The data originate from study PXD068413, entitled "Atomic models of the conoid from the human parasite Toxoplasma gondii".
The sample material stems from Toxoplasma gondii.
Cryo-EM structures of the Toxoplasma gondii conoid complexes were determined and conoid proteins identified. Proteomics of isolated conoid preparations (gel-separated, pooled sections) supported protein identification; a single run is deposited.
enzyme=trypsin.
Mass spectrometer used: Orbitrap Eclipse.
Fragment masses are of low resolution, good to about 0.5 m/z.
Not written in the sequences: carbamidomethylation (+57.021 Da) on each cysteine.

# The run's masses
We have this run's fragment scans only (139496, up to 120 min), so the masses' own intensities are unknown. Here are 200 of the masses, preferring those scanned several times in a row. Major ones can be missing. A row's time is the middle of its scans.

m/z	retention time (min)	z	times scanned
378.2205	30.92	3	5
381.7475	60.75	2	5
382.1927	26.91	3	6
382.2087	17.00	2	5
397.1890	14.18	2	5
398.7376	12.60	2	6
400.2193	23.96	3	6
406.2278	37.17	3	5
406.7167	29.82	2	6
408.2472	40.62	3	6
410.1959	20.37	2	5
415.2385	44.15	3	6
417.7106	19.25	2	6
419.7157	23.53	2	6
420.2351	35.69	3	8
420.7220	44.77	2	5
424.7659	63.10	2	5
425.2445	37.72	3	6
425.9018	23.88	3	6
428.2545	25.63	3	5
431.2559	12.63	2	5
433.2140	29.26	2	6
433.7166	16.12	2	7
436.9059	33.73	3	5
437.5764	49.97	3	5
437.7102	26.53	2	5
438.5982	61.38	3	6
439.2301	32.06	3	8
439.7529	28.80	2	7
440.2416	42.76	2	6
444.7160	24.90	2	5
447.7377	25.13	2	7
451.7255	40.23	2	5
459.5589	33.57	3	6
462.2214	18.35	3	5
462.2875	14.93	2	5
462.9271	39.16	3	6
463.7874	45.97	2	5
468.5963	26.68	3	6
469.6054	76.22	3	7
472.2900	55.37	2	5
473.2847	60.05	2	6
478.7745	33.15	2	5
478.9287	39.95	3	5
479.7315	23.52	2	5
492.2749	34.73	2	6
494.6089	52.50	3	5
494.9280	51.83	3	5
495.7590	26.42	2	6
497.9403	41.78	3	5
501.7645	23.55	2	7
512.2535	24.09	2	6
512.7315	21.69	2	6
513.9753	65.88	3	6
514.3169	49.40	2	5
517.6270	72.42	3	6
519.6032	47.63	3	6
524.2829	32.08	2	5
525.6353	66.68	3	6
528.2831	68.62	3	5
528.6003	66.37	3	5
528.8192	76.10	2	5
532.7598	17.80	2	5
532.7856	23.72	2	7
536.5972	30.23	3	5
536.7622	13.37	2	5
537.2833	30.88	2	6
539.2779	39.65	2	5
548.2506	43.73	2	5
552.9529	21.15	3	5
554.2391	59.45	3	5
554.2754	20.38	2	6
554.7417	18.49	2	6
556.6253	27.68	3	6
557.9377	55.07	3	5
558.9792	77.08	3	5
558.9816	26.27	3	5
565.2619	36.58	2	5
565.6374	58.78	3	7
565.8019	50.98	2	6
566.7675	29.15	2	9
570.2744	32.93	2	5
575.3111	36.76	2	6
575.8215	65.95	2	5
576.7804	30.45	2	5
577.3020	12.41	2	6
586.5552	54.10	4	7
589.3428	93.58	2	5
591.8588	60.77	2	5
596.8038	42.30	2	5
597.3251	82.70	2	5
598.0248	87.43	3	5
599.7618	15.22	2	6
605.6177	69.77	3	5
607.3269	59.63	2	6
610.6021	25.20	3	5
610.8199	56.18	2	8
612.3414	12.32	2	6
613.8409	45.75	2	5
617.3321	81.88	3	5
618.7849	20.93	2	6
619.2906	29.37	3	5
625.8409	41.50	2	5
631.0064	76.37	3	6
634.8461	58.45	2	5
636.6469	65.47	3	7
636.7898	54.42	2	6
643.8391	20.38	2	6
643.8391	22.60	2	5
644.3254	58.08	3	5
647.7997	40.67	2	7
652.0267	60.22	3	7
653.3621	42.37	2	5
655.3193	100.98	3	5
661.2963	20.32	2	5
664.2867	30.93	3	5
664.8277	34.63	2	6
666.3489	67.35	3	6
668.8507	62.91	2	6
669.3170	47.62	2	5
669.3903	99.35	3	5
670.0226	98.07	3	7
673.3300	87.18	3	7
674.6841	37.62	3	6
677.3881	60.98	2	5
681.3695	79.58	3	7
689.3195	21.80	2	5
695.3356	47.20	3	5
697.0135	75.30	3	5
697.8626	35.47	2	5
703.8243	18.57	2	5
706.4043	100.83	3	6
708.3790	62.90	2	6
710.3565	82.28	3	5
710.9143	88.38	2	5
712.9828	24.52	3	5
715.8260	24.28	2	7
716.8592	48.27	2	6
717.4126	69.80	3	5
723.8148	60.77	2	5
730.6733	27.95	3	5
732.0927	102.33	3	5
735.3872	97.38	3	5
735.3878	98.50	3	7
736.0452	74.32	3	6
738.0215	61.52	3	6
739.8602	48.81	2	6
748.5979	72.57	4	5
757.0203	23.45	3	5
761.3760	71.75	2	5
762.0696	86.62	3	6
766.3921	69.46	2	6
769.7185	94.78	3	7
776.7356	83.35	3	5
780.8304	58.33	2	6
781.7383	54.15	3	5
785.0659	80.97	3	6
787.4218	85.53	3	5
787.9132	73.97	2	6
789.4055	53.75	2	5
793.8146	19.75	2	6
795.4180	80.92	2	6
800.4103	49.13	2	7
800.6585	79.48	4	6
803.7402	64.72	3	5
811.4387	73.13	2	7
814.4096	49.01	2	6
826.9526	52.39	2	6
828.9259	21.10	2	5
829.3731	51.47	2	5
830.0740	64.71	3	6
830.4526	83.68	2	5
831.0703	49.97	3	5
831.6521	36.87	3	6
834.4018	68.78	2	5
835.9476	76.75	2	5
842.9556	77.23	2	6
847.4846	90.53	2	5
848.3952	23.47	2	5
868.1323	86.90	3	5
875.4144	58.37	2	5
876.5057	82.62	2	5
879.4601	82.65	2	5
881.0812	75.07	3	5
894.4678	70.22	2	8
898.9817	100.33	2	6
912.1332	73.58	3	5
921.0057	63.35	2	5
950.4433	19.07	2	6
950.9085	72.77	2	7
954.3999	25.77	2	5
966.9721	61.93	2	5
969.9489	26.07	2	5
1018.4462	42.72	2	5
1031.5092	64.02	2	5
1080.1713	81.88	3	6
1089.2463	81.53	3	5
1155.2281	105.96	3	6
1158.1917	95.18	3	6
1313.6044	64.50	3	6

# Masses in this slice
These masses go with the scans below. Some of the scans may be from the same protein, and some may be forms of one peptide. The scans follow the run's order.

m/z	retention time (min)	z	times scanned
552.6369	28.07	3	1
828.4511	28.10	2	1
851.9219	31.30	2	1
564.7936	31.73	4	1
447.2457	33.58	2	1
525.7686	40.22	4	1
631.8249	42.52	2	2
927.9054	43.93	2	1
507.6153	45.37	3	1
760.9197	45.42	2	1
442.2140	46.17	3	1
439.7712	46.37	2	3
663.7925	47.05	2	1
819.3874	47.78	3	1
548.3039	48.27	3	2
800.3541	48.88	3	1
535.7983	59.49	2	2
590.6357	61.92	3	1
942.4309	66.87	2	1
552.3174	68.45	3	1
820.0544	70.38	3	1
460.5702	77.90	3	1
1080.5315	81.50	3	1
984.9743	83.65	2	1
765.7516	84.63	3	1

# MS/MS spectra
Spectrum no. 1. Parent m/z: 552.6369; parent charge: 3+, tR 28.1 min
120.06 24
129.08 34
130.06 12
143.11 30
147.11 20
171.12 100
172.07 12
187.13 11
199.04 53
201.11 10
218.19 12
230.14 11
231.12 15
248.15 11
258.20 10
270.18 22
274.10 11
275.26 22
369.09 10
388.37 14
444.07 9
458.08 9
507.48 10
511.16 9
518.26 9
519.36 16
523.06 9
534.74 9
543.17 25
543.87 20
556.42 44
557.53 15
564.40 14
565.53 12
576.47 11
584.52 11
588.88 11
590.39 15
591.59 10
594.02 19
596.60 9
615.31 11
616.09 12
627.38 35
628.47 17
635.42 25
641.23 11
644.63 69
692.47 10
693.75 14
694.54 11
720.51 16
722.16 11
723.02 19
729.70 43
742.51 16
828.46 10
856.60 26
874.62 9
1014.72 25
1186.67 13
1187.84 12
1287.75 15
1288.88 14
Best hit: VVAVTGDGTNDAPALKK
Confidence: very high, 99%
Fragment annotation:
y(1)-H2O 129.08
y(1) 147.11
a(2) 171.12
b(2) 199.04
y(2)-NH3 258.20
b(3) 270.18
y(2) 275.26
y(3) 388.37
b(10)^2 458.08
y(5) 556.42
y(5) M+1 557.53
b(13)-H2O^2 590.39
y(12)^2 594.02
y(6) 627.38
y(6) M+1 628.47
y(13)^2 644.63
y(15)^2 729.70
y(7) 742.51
y(8) 856.60
y(10) 1014.72
y(12) 1186.67
y(12) M+1 1187.84
y(13) 1287.75
y(13) M+1 1288.88

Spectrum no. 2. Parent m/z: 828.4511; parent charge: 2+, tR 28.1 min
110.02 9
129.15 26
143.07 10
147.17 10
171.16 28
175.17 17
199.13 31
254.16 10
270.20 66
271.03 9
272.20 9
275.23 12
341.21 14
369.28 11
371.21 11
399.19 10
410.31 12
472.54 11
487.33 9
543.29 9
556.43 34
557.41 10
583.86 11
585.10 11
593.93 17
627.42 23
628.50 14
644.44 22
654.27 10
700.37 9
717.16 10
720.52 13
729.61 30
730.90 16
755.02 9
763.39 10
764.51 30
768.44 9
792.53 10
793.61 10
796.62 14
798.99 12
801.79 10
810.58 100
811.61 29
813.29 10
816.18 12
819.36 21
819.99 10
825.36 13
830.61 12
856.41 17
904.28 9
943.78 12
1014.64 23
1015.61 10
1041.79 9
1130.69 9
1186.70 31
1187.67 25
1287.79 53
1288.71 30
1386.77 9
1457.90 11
The same neutral mass as scan 1, in a different charge state and at about the same time. Recurring here: that scan's y(6), y(8), y(10), y(12), y(12)^2, y(13), y(13)^2 and y(15)^2.
Best hit: VVAVTGDGTNDAPALKK
Confidence: very high, 99%
Fragment annotation:
y(1)-H2O 129.15
y(1) 147.17
a(2) 171.16
b(2) 199.13
b(3) 270.20
y(2) 275.23
a(4) 341.21
b(4) 369.28
y(5) 556.43
y(5) M+1 557.41
y(12)^2 593.93
y(6) 627.42
y(13)^2 644.44
y(15)^2 729.61
prec-H2O^2 819.36
y(8) 856.41
y(10) 1014.64
y(10) M+1 1015.61
y(12) 1186.70
y(12) M+1 1187.67
y(13) 1287.79
y(13) M+1 1288.71
y(14) 1386.77
y(15) 1457.90

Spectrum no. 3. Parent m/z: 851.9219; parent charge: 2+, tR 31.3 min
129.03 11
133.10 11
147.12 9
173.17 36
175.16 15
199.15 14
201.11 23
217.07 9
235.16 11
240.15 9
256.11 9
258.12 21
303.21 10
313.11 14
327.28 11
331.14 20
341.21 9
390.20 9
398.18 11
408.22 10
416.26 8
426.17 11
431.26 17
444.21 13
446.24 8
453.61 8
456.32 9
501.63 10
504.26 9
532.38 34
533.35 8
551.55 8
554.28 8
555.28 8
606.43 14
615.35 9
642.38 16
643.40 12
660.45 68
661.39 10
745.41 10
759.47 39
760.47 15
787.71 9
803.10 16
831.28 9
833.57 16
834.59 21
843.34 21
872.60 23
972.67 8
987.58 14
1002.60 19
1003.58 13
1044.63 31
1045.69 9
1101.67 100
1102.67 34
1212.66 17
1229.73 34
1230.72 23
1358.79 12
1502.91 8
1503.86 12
Best hit: SIGSEQGGDLVQTQQR
Confidence: very high, 99%
Fragment annotation:
a(2) 173.17
y(1) 175.16
b(2) 201.11
b(3)-H2O 240.15
b(3) 258.12
y(2) 303.21
b(4)-H2O 327.28
b(9)^2 416.26
y(3) 431.26
a(5) 446.24
b(5)-H2O 456.32
y(4) 532.38
y(4) M+1 533.35
y(10)^2 551.55
y(11)^2 615.35
b(7)-NH3 or y(5)-H2O 642.38
y(5) 660.45
y(5) M+1 661.39
y(6) 759.47
y(6) M+1 760.47
b(9) 831.28
y(7) 872.60
y(8) 987.58
y(9) 1044.63
y(9) M+1 1045.69
y(10) 1101.67
y(10) M+1 1102.67
y(11)-NH3 1212.66
y(11) 1229.73
y(11) M+1 1230.72
y(12) 1358.79
y(14) 1502.91

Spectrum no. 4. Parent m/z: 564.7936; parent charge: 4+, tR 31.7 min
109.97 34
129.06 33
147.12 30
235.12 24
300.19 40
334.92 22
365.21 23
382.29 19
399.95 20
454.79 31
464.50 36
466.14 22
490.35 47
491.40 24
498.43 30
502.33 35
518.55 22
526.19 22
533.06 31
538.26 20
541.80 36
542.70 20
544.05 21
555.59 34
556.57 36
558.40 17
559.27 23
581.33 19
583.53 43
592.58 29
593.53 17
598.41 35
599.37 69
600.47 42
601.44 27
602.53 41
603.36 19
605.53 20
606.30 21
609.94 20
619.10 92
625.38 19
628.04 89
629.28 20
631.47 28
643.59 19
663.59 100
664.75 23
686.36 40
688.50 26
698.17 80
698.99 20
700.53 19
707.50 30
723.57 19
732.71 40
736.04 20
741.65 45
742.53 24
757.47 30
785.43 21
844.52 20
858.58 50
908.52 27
Best hit: RGYIPLSAHSTAASSASPHFAK
Confidence: very high, 99%
Fragment annotation:
immonium H 109.97
a(1) or y(1)-H2O 129.06
y(1) 147.12
y(5)^2 300.19
y(3) 365.21
b(4) 490.35
b(9)^2 498.43
y(4) 502.33
b(10)^2 541.80
y(5)-H2O 581.33
b(11)^2 592.58
y(5) 599.37
b(12)^2 628.04
y(13)^2 631.47
b(13)^2 663.59
y(6) 686.36
b(6) 700.53
y(7) 757.47
y(8) 844.52
b(8) 858.58

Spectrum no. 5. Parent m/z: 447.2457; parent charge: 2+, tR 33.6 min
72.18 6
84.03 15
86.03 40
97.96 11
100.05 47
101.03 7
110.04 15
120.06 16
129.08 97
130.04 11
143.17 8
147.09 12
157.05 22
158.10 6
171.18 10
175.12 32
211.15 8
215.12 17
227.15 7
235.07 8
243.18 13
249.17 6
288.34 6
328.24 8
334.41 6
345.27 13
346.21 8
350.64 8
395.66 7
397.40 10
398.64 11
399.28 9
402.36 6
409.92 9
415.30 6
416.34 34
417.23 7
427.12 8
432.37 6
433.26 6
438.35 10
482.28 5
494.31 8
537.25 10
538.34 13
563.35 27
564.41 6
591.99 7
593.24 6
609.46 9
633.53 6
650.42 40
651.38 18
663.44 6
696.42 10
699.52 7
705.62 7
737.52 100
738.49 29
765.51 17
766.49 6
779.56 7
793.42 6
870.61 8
Best hit: GVSSFAGIR
Confidence: very high, 99%
Fragment annotation:
immonium V 72.18
immonium L/I 86.03
immonium F 120.06
a(2) 129.08
b(2) 157.05
y(1) 175.12
b(3)-NH3 227.15
y(2) 288.34
y(3)-NH3 328.24
y(3) 345.27
y(4)-NH3 399.28
y(8)-H2O^2 409.92
y(4) 416.34
y(4) M+1 417.23
prec-H2O^2 438.35
y(5) 563.35
y(5) M+1 564.41
y(6) 650.42
y(6) M+1 651.38
y(7) 737.52
y(7) M+1 738.49

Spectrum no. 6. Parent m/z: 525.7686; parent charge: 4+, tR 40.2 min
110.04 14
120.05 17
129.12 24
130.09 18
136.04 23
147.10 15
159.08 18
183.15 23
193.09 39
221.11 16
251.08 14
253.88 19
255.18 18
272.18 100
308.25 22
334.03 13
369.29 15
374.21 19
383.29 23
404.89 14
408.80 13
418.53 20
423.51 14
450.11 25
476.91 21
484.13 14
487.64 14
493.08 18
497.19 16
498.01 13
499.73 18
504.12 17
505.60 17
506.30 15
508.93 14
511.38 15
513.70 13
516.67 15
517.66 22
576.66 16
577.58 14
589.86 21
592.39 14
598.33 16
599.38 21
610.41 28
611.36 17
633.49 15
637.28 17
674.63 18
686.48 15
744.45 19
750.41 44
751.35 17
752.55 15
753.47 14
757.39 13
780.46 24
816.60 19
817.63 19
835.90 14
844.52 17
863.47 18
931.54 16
Compared with scan 4, the neutral mass is about 156.10 Da lighter. Recurring here: scan 4's y(1), y(5), y(6), y(7) and y(8). Moved by the same mass: that scan's b(4) to 334.03 (b(3) here).
Best hit: GYIPLSAHSTAASSASPHFAK
Confidence: very high, 99%
Fragment annotation:
immonium H 110.04
immonium F 120.05
y(1)-H2O 129.12
immonium Y 136.04
y(1) 147.10
a(2) 193.09
b(2) 221.11
b(3) 334.03
y(5) 599.38
y(6) 686.48
y(7) 757.39
y(8) 844.52
y(9) 931.54

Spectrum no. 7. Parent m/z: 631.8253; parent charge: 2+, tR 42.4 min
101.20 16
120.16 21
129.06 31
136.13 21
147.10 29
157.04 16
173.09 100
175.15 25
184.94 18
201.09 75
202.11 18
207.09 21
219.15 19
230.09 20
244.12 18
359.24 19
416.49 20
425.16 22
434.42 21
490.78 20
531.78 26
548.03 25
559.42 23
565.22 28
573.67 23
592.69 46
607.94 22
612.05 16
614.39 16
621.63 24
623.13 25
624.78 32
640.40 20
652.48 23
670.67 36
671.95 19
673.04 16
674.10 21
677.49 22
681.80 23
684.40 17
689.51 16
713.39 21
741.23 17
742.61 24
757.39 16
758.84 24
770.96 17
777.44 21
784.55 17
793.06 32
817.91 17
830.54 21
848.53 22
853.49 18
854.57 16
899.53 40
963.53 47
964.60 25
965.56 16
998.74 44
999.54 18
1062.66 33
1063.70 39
Best hit: TVVDAM[Oxidation]AAEALR
Confidence: very high, 99%
Fragment annotation:
a(2) 173.09
y(1) 175.15
b(2) 201.09
y(3) 359.24
y(10)^2 531.78
y(5) 559.42
prec-H2O^2 623.13
b(8)-H2O 757.39
y(7) 777.44
y(8) 848.53
y(9) 963.53
y(9) M+1 964.60
y(10) 1062.66

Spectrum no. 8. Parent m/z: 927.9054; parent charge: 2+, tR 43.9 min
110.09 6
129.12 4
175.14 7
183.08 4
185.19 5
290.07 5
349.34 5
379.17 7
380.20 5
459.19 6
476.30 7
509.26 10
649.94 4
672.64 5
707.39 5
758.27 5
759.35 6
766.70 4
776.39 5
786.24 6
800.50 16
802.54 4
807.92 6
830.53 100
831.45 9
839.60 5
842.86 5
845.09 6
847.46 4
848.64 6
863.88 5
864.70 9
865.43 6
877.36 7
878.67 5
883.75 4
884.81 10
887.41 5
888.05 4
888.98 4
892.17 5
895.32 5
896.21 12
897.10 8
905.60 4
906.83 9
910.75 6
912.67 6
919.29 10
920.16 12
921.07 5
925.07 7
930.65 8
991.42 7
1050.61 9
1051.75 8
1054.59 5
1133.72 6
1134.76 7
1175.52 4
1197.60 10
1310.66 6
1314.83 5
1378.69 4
Best hit: LAACEIM[Oxidation]GGANEICSDK
Confidence: high, 90%
Fragment annotation:
y(1)-H2O 129.12
b(2) 185.19
y(3) 349.34
y(4) 509.26
y(14)^2 800.50
y(7)-H2O 847.46
y(7) 865.43
y(10) 1050.61
y(11) 1197.60
y(12) 1310.66

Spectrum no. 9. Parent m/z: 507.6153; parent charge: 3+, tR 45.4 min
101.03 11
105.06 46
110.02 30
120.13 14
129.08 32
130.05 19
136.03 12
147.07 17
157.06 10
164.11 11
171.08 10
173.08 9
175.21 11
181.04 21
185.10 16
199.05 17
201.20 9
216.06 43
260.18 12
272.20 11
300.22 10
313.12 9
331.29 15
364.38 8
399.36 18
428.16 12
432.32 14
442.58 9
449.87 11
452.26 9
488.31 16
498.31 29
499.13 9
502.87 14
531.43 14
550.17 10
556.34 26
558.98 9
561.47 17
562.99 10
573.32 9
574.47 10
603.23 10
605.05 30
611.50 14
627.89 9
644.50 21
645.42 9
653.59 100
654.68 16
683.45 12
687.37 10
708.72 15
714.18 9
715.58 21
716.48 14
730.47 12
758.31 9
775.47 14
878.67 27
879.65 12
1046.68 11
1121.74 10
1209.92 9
Best hit: SQPSDKYALVTALK
Confidence: very high, 99%
Fragment annotation:
y(1)-H2O 129.08
immonium Y 136.03
y(1) 147.07
b(2)-NH3 199.05
b(2) 216.06
y(2) 260.18
b(3) 313.12
y(3) 331.29
y(4) 432.32
b(5)-NH3 498.31
b(5)-NH3 M+1 499.13
y(5) 531.43
y(10)^2 561.47
y(11)^2 605.05
y(6) 644.50
y(6) M+1 645.42
y(12)^2 653.59
y(7) 715.58
y(8) 878.67
y(8) M+1 879.65
y(10) 1121.74

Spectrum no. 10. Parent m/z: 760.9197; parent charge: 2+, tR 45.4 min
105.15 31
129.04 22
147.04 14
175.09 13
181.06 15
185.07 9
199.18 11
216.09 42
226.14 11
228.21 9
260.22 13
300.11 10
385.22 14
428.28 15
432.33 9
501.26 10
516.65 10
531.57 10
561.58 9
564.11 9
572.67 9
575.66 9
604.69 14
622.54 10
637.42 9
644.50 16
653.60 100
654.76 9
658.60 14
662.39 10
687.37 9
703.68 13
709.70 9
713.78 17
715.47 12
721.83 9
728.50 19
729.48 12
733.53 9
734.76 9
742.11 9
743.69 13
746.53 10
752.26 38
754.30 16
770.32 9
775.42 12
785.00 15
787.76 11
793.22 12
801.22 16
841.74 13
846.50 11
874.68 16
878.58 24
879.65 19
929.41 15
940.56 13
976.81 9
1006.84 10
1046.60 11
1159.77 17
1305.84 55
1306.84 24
Same neutral mass as scan 9, in a different charge state and at about the same time. Shared peaks include that scan's y(1), y(2), y(4), y(6), y(7), y(8), y(10)^2 and y(12)^2.
Best hit: SQPSDKYALVTALK
Confidence: very high, 99%
Fragment annotation:
y(1) 147.04
b(2)-NH3 199.18
b(2) 216.09
y(2) 260.22
y(4) 432.33
y(10)^2 561.58
y(6) 644.50
y(12)^2 653.60
y(7) 715.47
prec-H2O^2 752.26
y(8) 878.58
y(12) 1305.84
y(12) M+1 1306.84

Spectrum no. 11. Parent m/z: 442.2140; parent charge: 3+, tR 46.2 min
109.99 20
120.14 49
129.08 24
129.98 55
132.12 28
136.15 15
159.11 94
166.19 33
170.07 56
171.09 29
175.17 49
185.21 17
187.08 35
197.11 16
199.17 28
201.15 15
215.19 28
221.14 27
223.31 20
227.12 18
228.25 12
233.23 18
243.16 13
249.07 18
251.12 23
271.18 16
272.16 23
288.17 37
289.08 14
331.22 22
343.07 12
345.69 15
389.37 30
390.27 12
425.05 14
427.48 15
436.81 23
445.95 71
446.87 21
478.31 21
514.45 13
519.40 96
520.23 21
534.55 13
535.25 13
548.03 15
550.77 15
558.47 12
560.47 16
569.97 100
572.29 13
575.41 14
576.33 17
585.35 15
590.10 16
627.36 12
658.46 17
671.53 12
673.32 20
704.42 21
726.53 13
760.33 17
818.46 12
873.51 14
Best hit: WTFLSDEDRR
Confidence: very high, 99%
Fragment annotation:
immonium F 120.14
immonium W 159.11
y(2)^2 166.19
y(1) 175.17
b(2) 288.17
y(2) 331.22
y(5)^2 345.69
y(6)^2 389.37
y(7)^2 445.95
y(8)^2 519.40
y(9)^2 569.97
y(4) 575.41

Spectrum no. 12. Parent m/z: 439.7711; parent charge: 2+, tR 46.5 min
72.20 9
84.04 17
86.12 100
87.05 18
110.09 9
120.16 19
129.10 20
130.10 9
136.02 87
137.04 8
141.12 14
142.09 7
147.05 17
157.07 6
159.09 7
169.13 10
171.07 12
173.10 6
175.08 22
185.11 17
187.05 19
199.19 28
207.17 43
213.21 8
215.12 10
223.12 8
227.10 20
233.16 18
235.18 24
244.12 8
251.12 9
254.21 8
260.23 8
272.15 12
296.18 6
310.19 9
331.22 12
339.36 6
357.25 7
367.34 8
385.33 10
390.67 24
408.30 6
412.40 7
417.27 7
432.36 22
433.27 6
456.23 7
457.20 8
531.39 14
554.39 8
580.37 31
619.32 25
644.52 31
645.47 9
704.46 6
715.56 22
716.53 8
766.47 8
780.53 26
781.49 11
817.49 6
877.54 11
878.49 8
Relative to scan 9, the neutral mass is about 642.30 Da lighter. The peaks in common include scan 9's y(1), y(2), y(3), y(4), y(5), y(6) and y(7).
Best hit: YALVTALK
Confidence: very high, 99%
Fragment annotation:
immonium V 72.20
immonium L/I 86.12
y(1)-H2O 129.10
y(1) 147.05
a(2) 207.17
b(2) 235.18
y(2) 260.23
y(3) 331.22
y(4) 432.36
y(4) M+1 433.27
y(5) 531.39
b(6) 619.32
y(6) 644.52
y(6) M+1 645.47
a(7) 704.46
y(7) 715.56
y(7) M+1 716.53

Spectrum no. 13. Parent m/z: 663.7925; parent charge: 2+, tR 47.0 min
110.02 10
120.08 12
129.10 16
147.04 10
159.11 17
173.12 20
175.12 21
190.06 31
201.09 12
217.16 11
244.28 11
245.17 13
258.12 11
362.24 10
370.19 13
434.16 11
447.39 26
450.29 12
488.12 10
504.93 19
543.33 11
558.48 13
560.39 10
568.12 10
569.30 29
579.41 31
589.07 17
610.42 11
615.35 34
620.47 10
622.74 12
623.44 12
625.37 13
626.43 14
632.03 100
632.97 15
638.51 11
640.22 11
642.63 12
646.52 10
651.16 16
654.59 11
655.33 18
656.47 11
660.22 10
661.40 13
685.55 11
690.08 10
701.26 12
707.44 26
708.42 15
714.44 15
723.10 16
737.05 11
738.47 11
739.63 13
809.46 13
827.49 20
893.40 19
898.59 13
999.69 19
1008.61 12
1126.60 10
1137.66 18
Best hit: [Acetyl]-M[Oxidation]EDWKEQFR
Confidence: very high, 99%
Fragment annotation:
immonium F 120.08
immonium W 159.11
y(1) 175.12
b(1) 190.06
b(3) 434.16
y(6)^2 447.39
y(3) 450.29
y(7)^2 504.93
y(8)^2 569.30
y(4) 579.41
y(5) 707.44
y(5) M+1 708.42
y(6) 893.40
y(7) 1008.61
y(8) 1137.66

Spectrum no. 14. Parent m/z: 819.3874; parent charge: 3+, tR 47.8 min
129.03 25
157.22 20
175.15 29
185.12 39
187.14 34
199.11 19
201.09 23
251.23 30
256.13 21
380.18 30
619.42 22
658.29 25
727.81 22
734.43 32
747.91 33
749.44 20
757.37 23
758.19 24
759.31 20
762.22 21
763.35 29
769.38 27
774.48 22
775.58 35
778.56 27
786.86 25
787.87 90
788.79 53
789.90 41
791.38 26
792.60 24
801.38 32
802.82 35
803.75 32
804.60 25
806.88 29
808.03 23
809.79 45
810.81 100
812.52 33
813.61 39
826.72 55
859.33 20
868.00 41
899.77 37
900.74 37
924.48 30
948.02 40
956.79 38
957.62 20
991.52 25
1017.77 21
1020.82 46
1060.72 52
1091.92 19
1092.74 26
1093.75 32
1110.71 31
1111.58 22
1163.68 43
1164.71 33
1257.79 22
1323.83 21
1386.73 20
Best hit: LAACEIM[Oxidation]GGANEICSDKTGTLTK
Confidence: high, 90%
Fragment annotation:
a(2) 157.22
b(2) 185.12
b(3) 256.13
b(6) 658.29
y(21)^3 758.19
y(14)^2 769.38
prec-H2O^3 813.61
y(16)^2 826.72
y(17)^2 899.77
y(18)^2 956.79
y(19)^2 1020.82
y(10) 1110.71
y(10) M+1 1111.58

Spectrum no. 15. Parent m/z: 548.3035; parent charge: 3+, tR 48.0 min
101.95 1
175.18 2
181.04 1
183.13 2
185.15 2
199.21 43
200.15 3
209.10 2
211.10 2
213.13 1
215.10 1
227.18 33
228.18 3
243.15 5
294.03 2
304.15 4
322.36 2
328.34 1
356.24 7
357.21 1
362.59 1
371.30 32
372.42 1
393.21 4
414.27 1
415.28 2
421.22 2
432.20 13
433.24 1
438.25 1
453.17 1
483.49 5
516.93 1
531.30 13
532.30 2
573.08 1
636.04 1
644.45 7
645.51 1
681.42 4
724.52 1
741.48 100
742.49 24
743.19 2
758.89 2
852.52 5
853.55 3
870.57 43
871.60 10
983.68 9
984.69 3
Best hit: no peptide assigned

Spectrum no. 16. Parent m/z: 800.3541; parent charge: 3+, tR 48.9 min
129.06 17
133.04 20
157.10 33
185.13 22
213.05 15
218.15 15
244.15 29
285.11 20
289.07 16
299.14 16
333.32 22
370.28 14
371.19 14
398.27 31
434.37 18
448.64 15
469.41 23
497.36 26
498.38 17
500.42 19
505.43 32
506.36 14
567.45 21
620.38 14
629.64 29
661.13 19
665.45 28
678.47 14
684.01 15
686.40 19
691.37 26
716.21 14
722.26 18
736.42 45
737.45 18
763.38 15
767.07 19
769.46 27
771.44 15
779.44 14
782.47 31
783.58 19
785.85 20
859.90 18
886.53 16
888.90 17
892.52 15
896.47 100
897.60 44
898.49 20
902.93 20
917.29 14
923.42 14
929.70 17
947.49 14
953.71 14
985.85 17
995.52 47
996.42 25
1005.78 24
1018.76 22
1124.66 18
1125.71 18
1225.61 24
Best hit: AIGGVVCQTCQTEVCACATDAK
Confidence: very high, 99%
Fragment annotation:
a(2) 157.10
b(2) 185.13
y(2) 218.15
b(4) 299.14
y(3) 333.32
b(5) 398.27
y(4) 434.37
a(6) 469.41
b(6) 497.36
y(5) 505.43
y(5) M+1 506.36
y(6) 665.45
y(7) 736.42
y(7) M+1 737.45
b(9) 886.53
y(8) 896.47
y(8) M+1 897.60
y(9) 995.52
y(9) M+1 996.42
y(10) 1124.66
y(11) 1225.61

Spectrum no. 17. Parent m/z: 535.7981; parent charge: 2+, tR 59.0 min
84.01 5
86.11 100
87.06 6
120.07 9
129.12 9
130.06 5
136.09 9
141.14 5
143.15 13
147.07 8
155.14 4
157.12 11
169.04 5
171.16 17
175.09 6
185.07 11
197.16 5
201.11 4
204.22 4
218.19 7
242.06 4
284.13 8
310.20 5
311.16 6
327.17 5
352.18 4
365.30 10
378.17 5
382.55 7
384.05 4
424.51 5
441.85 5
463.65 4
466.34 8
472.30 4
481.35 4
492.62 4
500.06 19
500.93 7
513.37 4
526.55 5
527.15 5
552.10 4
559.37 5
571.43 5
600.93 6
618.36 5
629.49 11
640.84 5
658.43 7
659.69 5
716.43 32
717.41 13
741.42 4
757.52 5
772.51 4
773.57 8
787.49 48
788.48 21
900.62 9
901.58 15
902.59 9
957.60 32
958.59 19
Best hit: LGLASYTFAK
Confidence: very high, 99%
Fragment annotation:
immonium F 120.07
y(1)-H2O 129.12
immonium Y 136.09
a(2) 143.15
y(1) 147.07
b(2) 171.16
y(2)-NH3 201.11
y(2) 218.19
y(3) 365.30
y(4) 466.34
y(5) 629.49
y(6) 716.43
y(6) M+1 717.41
y(7) 787.49
y(7) M+1 788.48
y(8) 900.62
y(9) 957.60
y(9) M+1 958.59

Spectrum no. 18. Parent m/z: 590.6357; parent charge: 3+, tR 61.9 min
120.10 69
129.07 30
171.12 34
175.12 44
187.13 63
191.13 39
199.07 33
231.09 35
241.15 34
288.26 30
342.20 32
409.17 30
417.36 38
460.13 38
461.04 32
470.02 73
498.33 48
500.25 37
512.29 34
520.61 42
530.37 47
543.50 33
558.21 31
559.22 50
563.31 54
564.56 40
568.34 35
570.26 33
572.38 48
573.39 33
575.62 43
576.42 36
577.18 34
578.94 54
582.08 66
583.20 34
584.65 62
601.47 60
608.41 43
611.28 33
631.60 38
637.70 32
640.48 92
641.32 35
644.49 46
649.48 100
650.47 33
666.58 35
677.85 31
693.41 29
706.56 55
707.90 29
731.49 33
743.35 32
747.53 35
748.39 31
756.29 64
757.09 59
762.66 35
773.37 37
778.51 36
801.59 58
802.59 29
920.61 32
Best hit: EETLEETHSLALELR
Confidence: very high, 99%
Fragment annotation:
y(1) 175.12
a(2) 231.09
y(2) 288.26
y(3) 417.36
y(8)^2 470.02
y(9)^2 520.61
y(4) 530.37
y(5) 601.47
y(11)^2 649.48
b(6) 731.49
y(7) 801.59
y(7) M+1 802.59

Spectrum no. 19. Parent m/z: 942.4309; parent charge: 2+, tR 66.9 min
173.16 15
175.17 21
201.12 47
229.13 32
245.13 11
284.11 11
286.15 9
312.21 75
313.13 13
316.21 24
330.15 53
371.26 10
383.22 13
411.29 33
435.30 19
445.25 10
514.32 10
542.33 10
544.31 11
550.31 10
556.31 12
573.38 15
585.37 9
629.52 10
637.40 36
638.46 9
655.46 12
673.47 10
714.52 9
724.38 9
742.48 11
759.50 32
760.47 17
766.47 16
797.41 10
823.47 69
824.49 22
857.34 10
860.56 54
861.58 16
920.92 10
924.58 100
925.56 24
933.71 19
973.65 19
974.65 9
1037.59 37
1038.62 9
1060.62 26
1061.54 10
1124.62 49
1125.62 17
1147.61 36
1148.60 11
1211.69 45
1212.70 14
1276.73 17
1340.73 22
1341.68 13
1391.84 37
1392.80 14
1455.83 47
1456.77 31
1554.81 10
Best hit: DLTVDESSLTGESDM[Oxidation]IR
Confidence: very high, 99%
Fragment annotation:
y(1) 175.17
a(2) 201.12
b(2) 229.13
b(3)-H2O 312.21
b(3) 330.15
b(4)-H2O 411.29
y(3) 435.30
b(5) 544.31
y(4) 550.31
y(5) 637.40
y(5) M+1 638.46
b(6)-H2O 655.46
b(6) 673.47
b(7)-H2O 742.48
b(7) 760.47
y(6) 766.47
y(7) 823.47
y(7) M+1 824.49
y(8) 924.58
y(8) M+1 925.56
prec-H2O^2 933.71
y(9) 1037.59
y(9) M+1 1038.62
y(10) 1124.62
y(10) M+1 1125.62
y(11) 1211.69
y(11) M+1 1212.70
y(12) 1340.73
y(12) M+1 1341.68
y(13) 1455.83
y(13) M+1 1456.77
y(14) 1554.81

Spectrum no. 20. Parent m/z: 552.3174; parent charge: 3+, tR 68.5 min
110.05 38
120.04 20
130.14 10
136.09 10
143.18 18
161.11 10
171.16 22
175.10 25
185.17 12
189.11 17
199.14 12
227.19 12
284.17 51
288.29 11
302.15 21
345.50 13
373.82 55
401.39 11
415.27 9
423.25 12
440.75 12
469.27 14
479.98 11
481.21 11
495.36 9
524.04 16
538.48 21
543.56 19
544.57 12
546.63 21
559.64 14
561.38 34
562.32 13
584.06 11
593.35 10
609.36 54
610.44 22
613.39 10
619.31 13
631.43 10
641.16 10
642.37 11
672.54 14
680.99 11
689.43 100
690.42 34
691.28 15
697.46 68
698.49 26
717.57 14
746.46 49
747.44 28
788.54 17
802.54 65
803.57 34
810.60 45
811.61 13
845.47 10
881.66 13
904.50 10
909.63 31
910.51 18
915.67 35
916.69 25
Best hit: RAQLIDIVHAYVTR
Confidence: very high, 99%
Fragment annotation:
immonium H 110.05
immonium Y 136.09
y(1) 175.10
y(7)^2 423.25
b(4) 469.27
y(8)^2 479.98
b(9)^2 524.04
y(4) 538.48
prec-H2O^3 546.63
b(10)^2 559.64
y(5) 609.36
y(5) M+1 610.44
b(11)^2 641.16
b(6) 697.46
b(6) M+1 698.49
y(6) 746.46
y(6) M+1 747.44
b(7) 810.60
b(7) M+1 811.61
y(7) 845.47
b(8) 909.63
b(8) M+1 910.51

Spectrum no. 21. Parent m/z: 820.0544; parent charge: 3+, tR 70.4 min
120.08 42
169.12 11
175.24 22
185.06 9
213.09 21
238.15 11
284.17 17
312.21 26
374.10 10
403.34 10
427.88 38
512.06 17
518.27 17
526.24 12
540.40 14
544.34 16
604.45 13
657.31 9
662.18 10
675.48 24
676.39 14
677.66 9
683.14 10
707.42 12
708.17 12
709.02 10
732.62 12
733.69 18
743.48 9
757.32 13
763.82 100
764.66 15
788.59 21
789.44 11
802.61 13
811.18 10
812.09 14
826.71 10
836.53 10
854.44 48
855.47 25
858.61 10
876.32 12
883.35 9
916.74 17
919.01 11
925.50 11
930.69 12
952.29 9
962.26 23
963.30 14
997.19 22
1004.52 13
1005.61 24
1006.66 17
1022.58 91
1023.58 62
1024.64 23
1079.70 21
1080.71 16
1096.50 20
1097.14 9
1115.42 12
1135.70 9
Best hit: ETAFSSALDSAENLPAPGSSVDHR
Confidence: very high, 99%
Fragment annotation:
immonium F 120.08
y(1) 175.24
b(2)-H2O 213.09
b(3)-H2O 284.17
y(2) 312.21
y(8)^2 427.88
b(5)-H2O 518.27
y(4) 526.24
y(7) 757.32
y(16)^2 826.71
y(8)-H2O 836.53
y(8) 854.44
y(8) M+1 855.47
y(17)^2 883.35
y(9) 925.50
y(19)^2 962.26
y(10)-H2O 1004.52
y(20)^2 or y(10)-NH3 1005.61
y(10) 1022.58
y(10) M+1 1023.58
y(11) 1135.70

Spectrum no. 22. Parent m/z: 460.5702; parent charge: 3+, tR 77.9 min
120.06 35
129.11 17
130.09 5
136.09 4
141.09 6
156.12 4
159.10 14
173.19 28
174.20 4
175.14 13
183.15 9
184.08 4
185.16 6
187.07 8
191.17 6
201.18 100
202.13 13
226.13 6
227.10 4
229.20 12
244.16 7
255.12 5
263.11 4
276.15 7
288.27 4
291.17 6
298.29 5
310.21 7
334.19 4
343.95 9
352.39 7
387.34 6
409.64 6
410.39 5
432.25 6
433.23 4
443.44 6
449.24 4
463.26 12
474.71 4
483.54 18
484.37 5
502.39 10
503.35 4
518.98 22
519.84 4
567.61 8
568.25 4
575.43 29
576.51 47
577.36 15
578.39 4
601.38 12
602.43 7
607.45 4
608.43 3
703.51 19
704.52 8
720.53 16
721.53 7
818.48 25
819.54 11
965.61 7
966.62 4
Best hit: DLDAFDKIWTR
Confidence: very high, 99%
Fragment annotation:
immonium F 120.06
immonium W 159.10
y(1) 175.14
a(2) 201.18
b(2) 229.20
y(2) 276.15
y(5)^2 352.39
y(7)^2 483.54
y(8)^2 518.98
y(4) 575.43
y(9)^2 576.51
y(5) 703.51
y(5) M+1 704.52
y(6) 818.48
y(6) M+1 819.54
y(7) 965.61
y(7) M+1 966.62

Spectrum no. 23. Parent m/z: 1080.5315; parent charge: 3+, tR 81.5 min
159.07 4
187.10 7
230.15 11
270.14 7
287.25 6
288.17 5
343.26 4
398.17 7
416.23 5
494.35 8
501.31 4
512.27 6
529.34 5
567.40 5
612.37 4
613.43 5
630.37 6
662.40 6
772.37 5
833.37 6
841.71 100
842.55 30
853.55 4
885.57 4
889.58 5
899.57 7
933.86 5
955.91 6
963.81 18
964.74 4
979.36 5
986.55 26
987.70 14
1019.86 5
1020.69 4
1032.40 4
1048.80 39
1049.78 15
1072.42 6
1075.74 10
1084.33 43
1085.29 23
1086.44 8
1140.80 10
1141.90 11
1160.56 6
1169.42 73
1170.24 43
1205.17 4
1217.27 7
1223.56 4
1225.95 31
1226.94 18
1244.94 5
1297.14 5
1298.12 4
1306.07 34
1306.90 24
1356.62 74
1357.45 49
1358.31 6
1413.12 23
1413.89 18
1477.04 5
Best hit: GETQLTCLGIAGIEDPVRDEVPGAVAQCQR
Confidence: very high, 99%
Fragment annotation:
a(2) 159.07
b(2) 187.10
b(3)-H2O 270.14
b(4)-H2O 398.17
b(4) 416.23
a(5) 501.31
b(5)-NH3 512.27
b(5) 529.34
b(6)-H2O 612.37
b(6)-NH3 613.43
b(6) 630.37
y(5) 662.40
b(7)-H2O 772.37
y(15)^2 841.71
y(8) 889.58
b(18)^2 955.91
y(17)^2 963.81
y(9) 986.55
y(9) M+1 987.70
y(18)^2 1019.86
y(19)^2 1048.80
y(20)^2 1084.33
y(21)^2 1140.80
y(22)^2 1169.42
y(23)^2 1225.95
y(24)^2 1306.07
y(25)^2 1356.62
y(26)^2 1413.12
y(27)^2 1477.04

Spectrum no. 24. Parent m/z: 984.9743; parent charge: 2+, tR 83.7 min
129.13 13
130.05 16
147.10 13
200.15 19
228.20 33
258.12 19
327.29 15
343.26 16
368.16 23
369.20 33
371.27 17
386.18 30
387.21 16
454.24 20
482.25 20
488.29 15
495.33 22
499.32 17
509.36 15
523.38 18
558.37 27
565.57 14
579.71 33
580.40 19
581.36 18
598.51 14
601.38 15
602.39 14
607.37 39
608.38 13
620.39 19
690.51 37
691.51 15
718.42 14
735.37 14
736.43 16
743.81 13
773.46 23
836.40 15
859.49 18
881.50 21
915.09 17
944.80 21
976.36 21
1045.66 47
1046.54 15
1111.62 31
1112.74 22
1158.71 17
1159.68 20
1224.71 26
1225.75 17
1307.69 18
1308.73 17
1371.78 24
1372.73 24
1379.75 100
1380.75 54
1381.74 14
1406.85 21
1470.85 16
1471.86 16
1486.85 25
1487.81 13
Best hit: QAADIVM[Oxidation]LDDNFTCIVK
Confidence: very high, 99%
Fragment annotation:
y(1)-H2O 129.13
y(1) 147.10
b(2) 200.15
y(2)-H2O 228.20
b(4)-H2O 368.16
b(4)-NH3 369.20
b(4) 386.18
b(5)-NH3 482.25
b(5) 499.32
b(6)-H2O 580.40
b(6) 598.51
y(5) 620.39
y(7) 881.50
y(9) 1111.62
y(9) M+1 1112.74
y(10) 1224.71
y(10) M+1 1225.75
y(11) 1371.78
y(11) M+1 1372.73
y(12) 1470.85
y(12) M+1 1471.86

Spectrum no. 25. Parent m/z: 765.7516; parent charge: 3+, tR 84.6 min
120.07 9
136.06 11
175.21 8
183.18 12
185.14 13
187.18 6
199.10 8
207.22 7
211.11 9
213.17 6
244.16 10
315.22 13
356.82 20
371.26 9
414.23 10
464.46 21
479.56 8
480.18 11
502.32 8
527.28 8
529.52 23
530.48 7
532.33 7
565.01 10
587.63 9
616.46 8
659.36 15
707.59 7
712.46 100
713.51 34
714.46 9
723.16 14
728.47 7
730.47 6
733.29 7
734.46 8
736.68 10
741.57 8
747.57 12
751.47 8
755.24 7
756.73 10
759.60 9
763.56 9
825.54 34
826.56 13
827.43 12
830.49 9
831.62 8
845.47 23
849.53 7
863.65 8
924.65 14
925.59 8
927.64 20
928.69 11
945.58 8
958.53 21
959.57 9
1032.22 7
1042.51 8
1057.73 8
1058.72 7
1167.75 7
Best hit: VLAQCSSVLVADQVIPLTPER
Confidence: very high, 99%
Fragment annotation:
y(1) 175.21
a(2) 185.14
b(2) 213.17
y(6)^2 356.82
y(4) 502.32
b(10)^2 529.52
b(11)^2 565.01
b(6) 659.36
y(6) 712.46
y(6) M+1 713.51
b(7)-H2O 728.47
y(7) 825.54
y(7) M+1 826.56
b(8) 845.47
y(8) 924.65
y(8) M+1 925.59
b(9) 958.53
b(9) M+1 959.57
b(10) 1057.73
y(10) 1167.75

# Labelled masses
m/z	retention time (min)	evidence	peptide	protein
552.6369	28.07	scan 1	VVAVTGDGTNDAPALKK	PMCAA1
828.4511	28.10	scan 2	VVAVTGDGTNDAPALKK	PMCAA1
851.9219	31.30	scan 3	SIGSEQGGDLVQTQQR	PMCAA1
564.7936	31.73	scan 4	RGYIPLSAHSTAASSASPHFAK	PMCAA1
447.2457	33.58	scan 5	GVSSFAGIR	PMCAA1
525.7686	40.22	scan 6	GYIPLSAHSTAASSASPHFAK	PMCAA1
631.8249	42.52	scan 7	TVVDAM[Oxidation]AAEALR	PMCAA1
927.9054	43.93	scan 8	LAACEIM[Oxidation]GGANEICSDK	PMCAA1
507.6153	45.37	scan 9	SQPSDKYALVTALK	PMCAA1
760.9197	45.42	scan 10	SQPSDKYALVTALK	PMCAA1
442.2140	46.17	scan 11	WTFLSDEDRR	PMCAA1
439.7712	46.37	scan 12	YALVTALK	PMCAA1
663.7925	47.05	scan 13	[Acetyl]-M[Oxidation]EDWKEQFR	PMCAA1
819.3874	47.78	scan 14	LAACEIM[Oxidation]GGANEICSDKTGTLTK	PMCAA1
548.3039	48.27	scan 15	unlabelled	-
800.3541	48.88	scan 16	AIGGVVCQTCQTEVCACATDAK	PMCAA1
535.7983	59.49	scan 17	LGLASYTFAK	PMCAA1
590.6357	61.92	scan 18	EETLEETHSLALELR	PMCAA1
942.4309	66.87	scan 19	DLTVDESSLTGESDM[Oxidation]IR	PMCAA1
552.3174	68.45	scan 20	RAQLIDIVHAYVTR	PMCAA1
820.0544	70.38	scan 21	ETAFSSALDSAENLPAPGSSVDHR	PMCAA1
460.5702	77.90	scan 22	DLDAFDKIWTR	PMCAA1
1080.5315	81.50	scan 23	GETQLTCLGIAGIEDPVRDEVPGAVAQCQR	PMCAA1
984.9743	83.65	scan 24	QAADIVM[Oxidation]LDDNFTCIVK	PMCAA1
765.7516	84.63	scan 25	VLAQCSSVLVADQVIPLTPER	PMCAA1

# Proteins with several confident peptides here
- Scans 1, 2, 3, 4, 5, 6, 7, 8, 9, 10, 11, 12, 13, 14, 16, 17, 18, 19, 20, 21, 22, 23, 24 and 25: 22 peptides of P-type Cu(+) transporter (PMCAA1, A0A125YSP6). These scans cover residues 1-9, 393-406, 530-545, 679-695, 710-733, 923-945, 999-1020, 1164-1184, 1191-1202, 1233-1262, 1305-1326, 1342-1352, 1359-1372, 1377-1393, 1410-1426, 1545-1554, 1716-1730, 1741-1750 and 1779-1787 of its 1822 residues.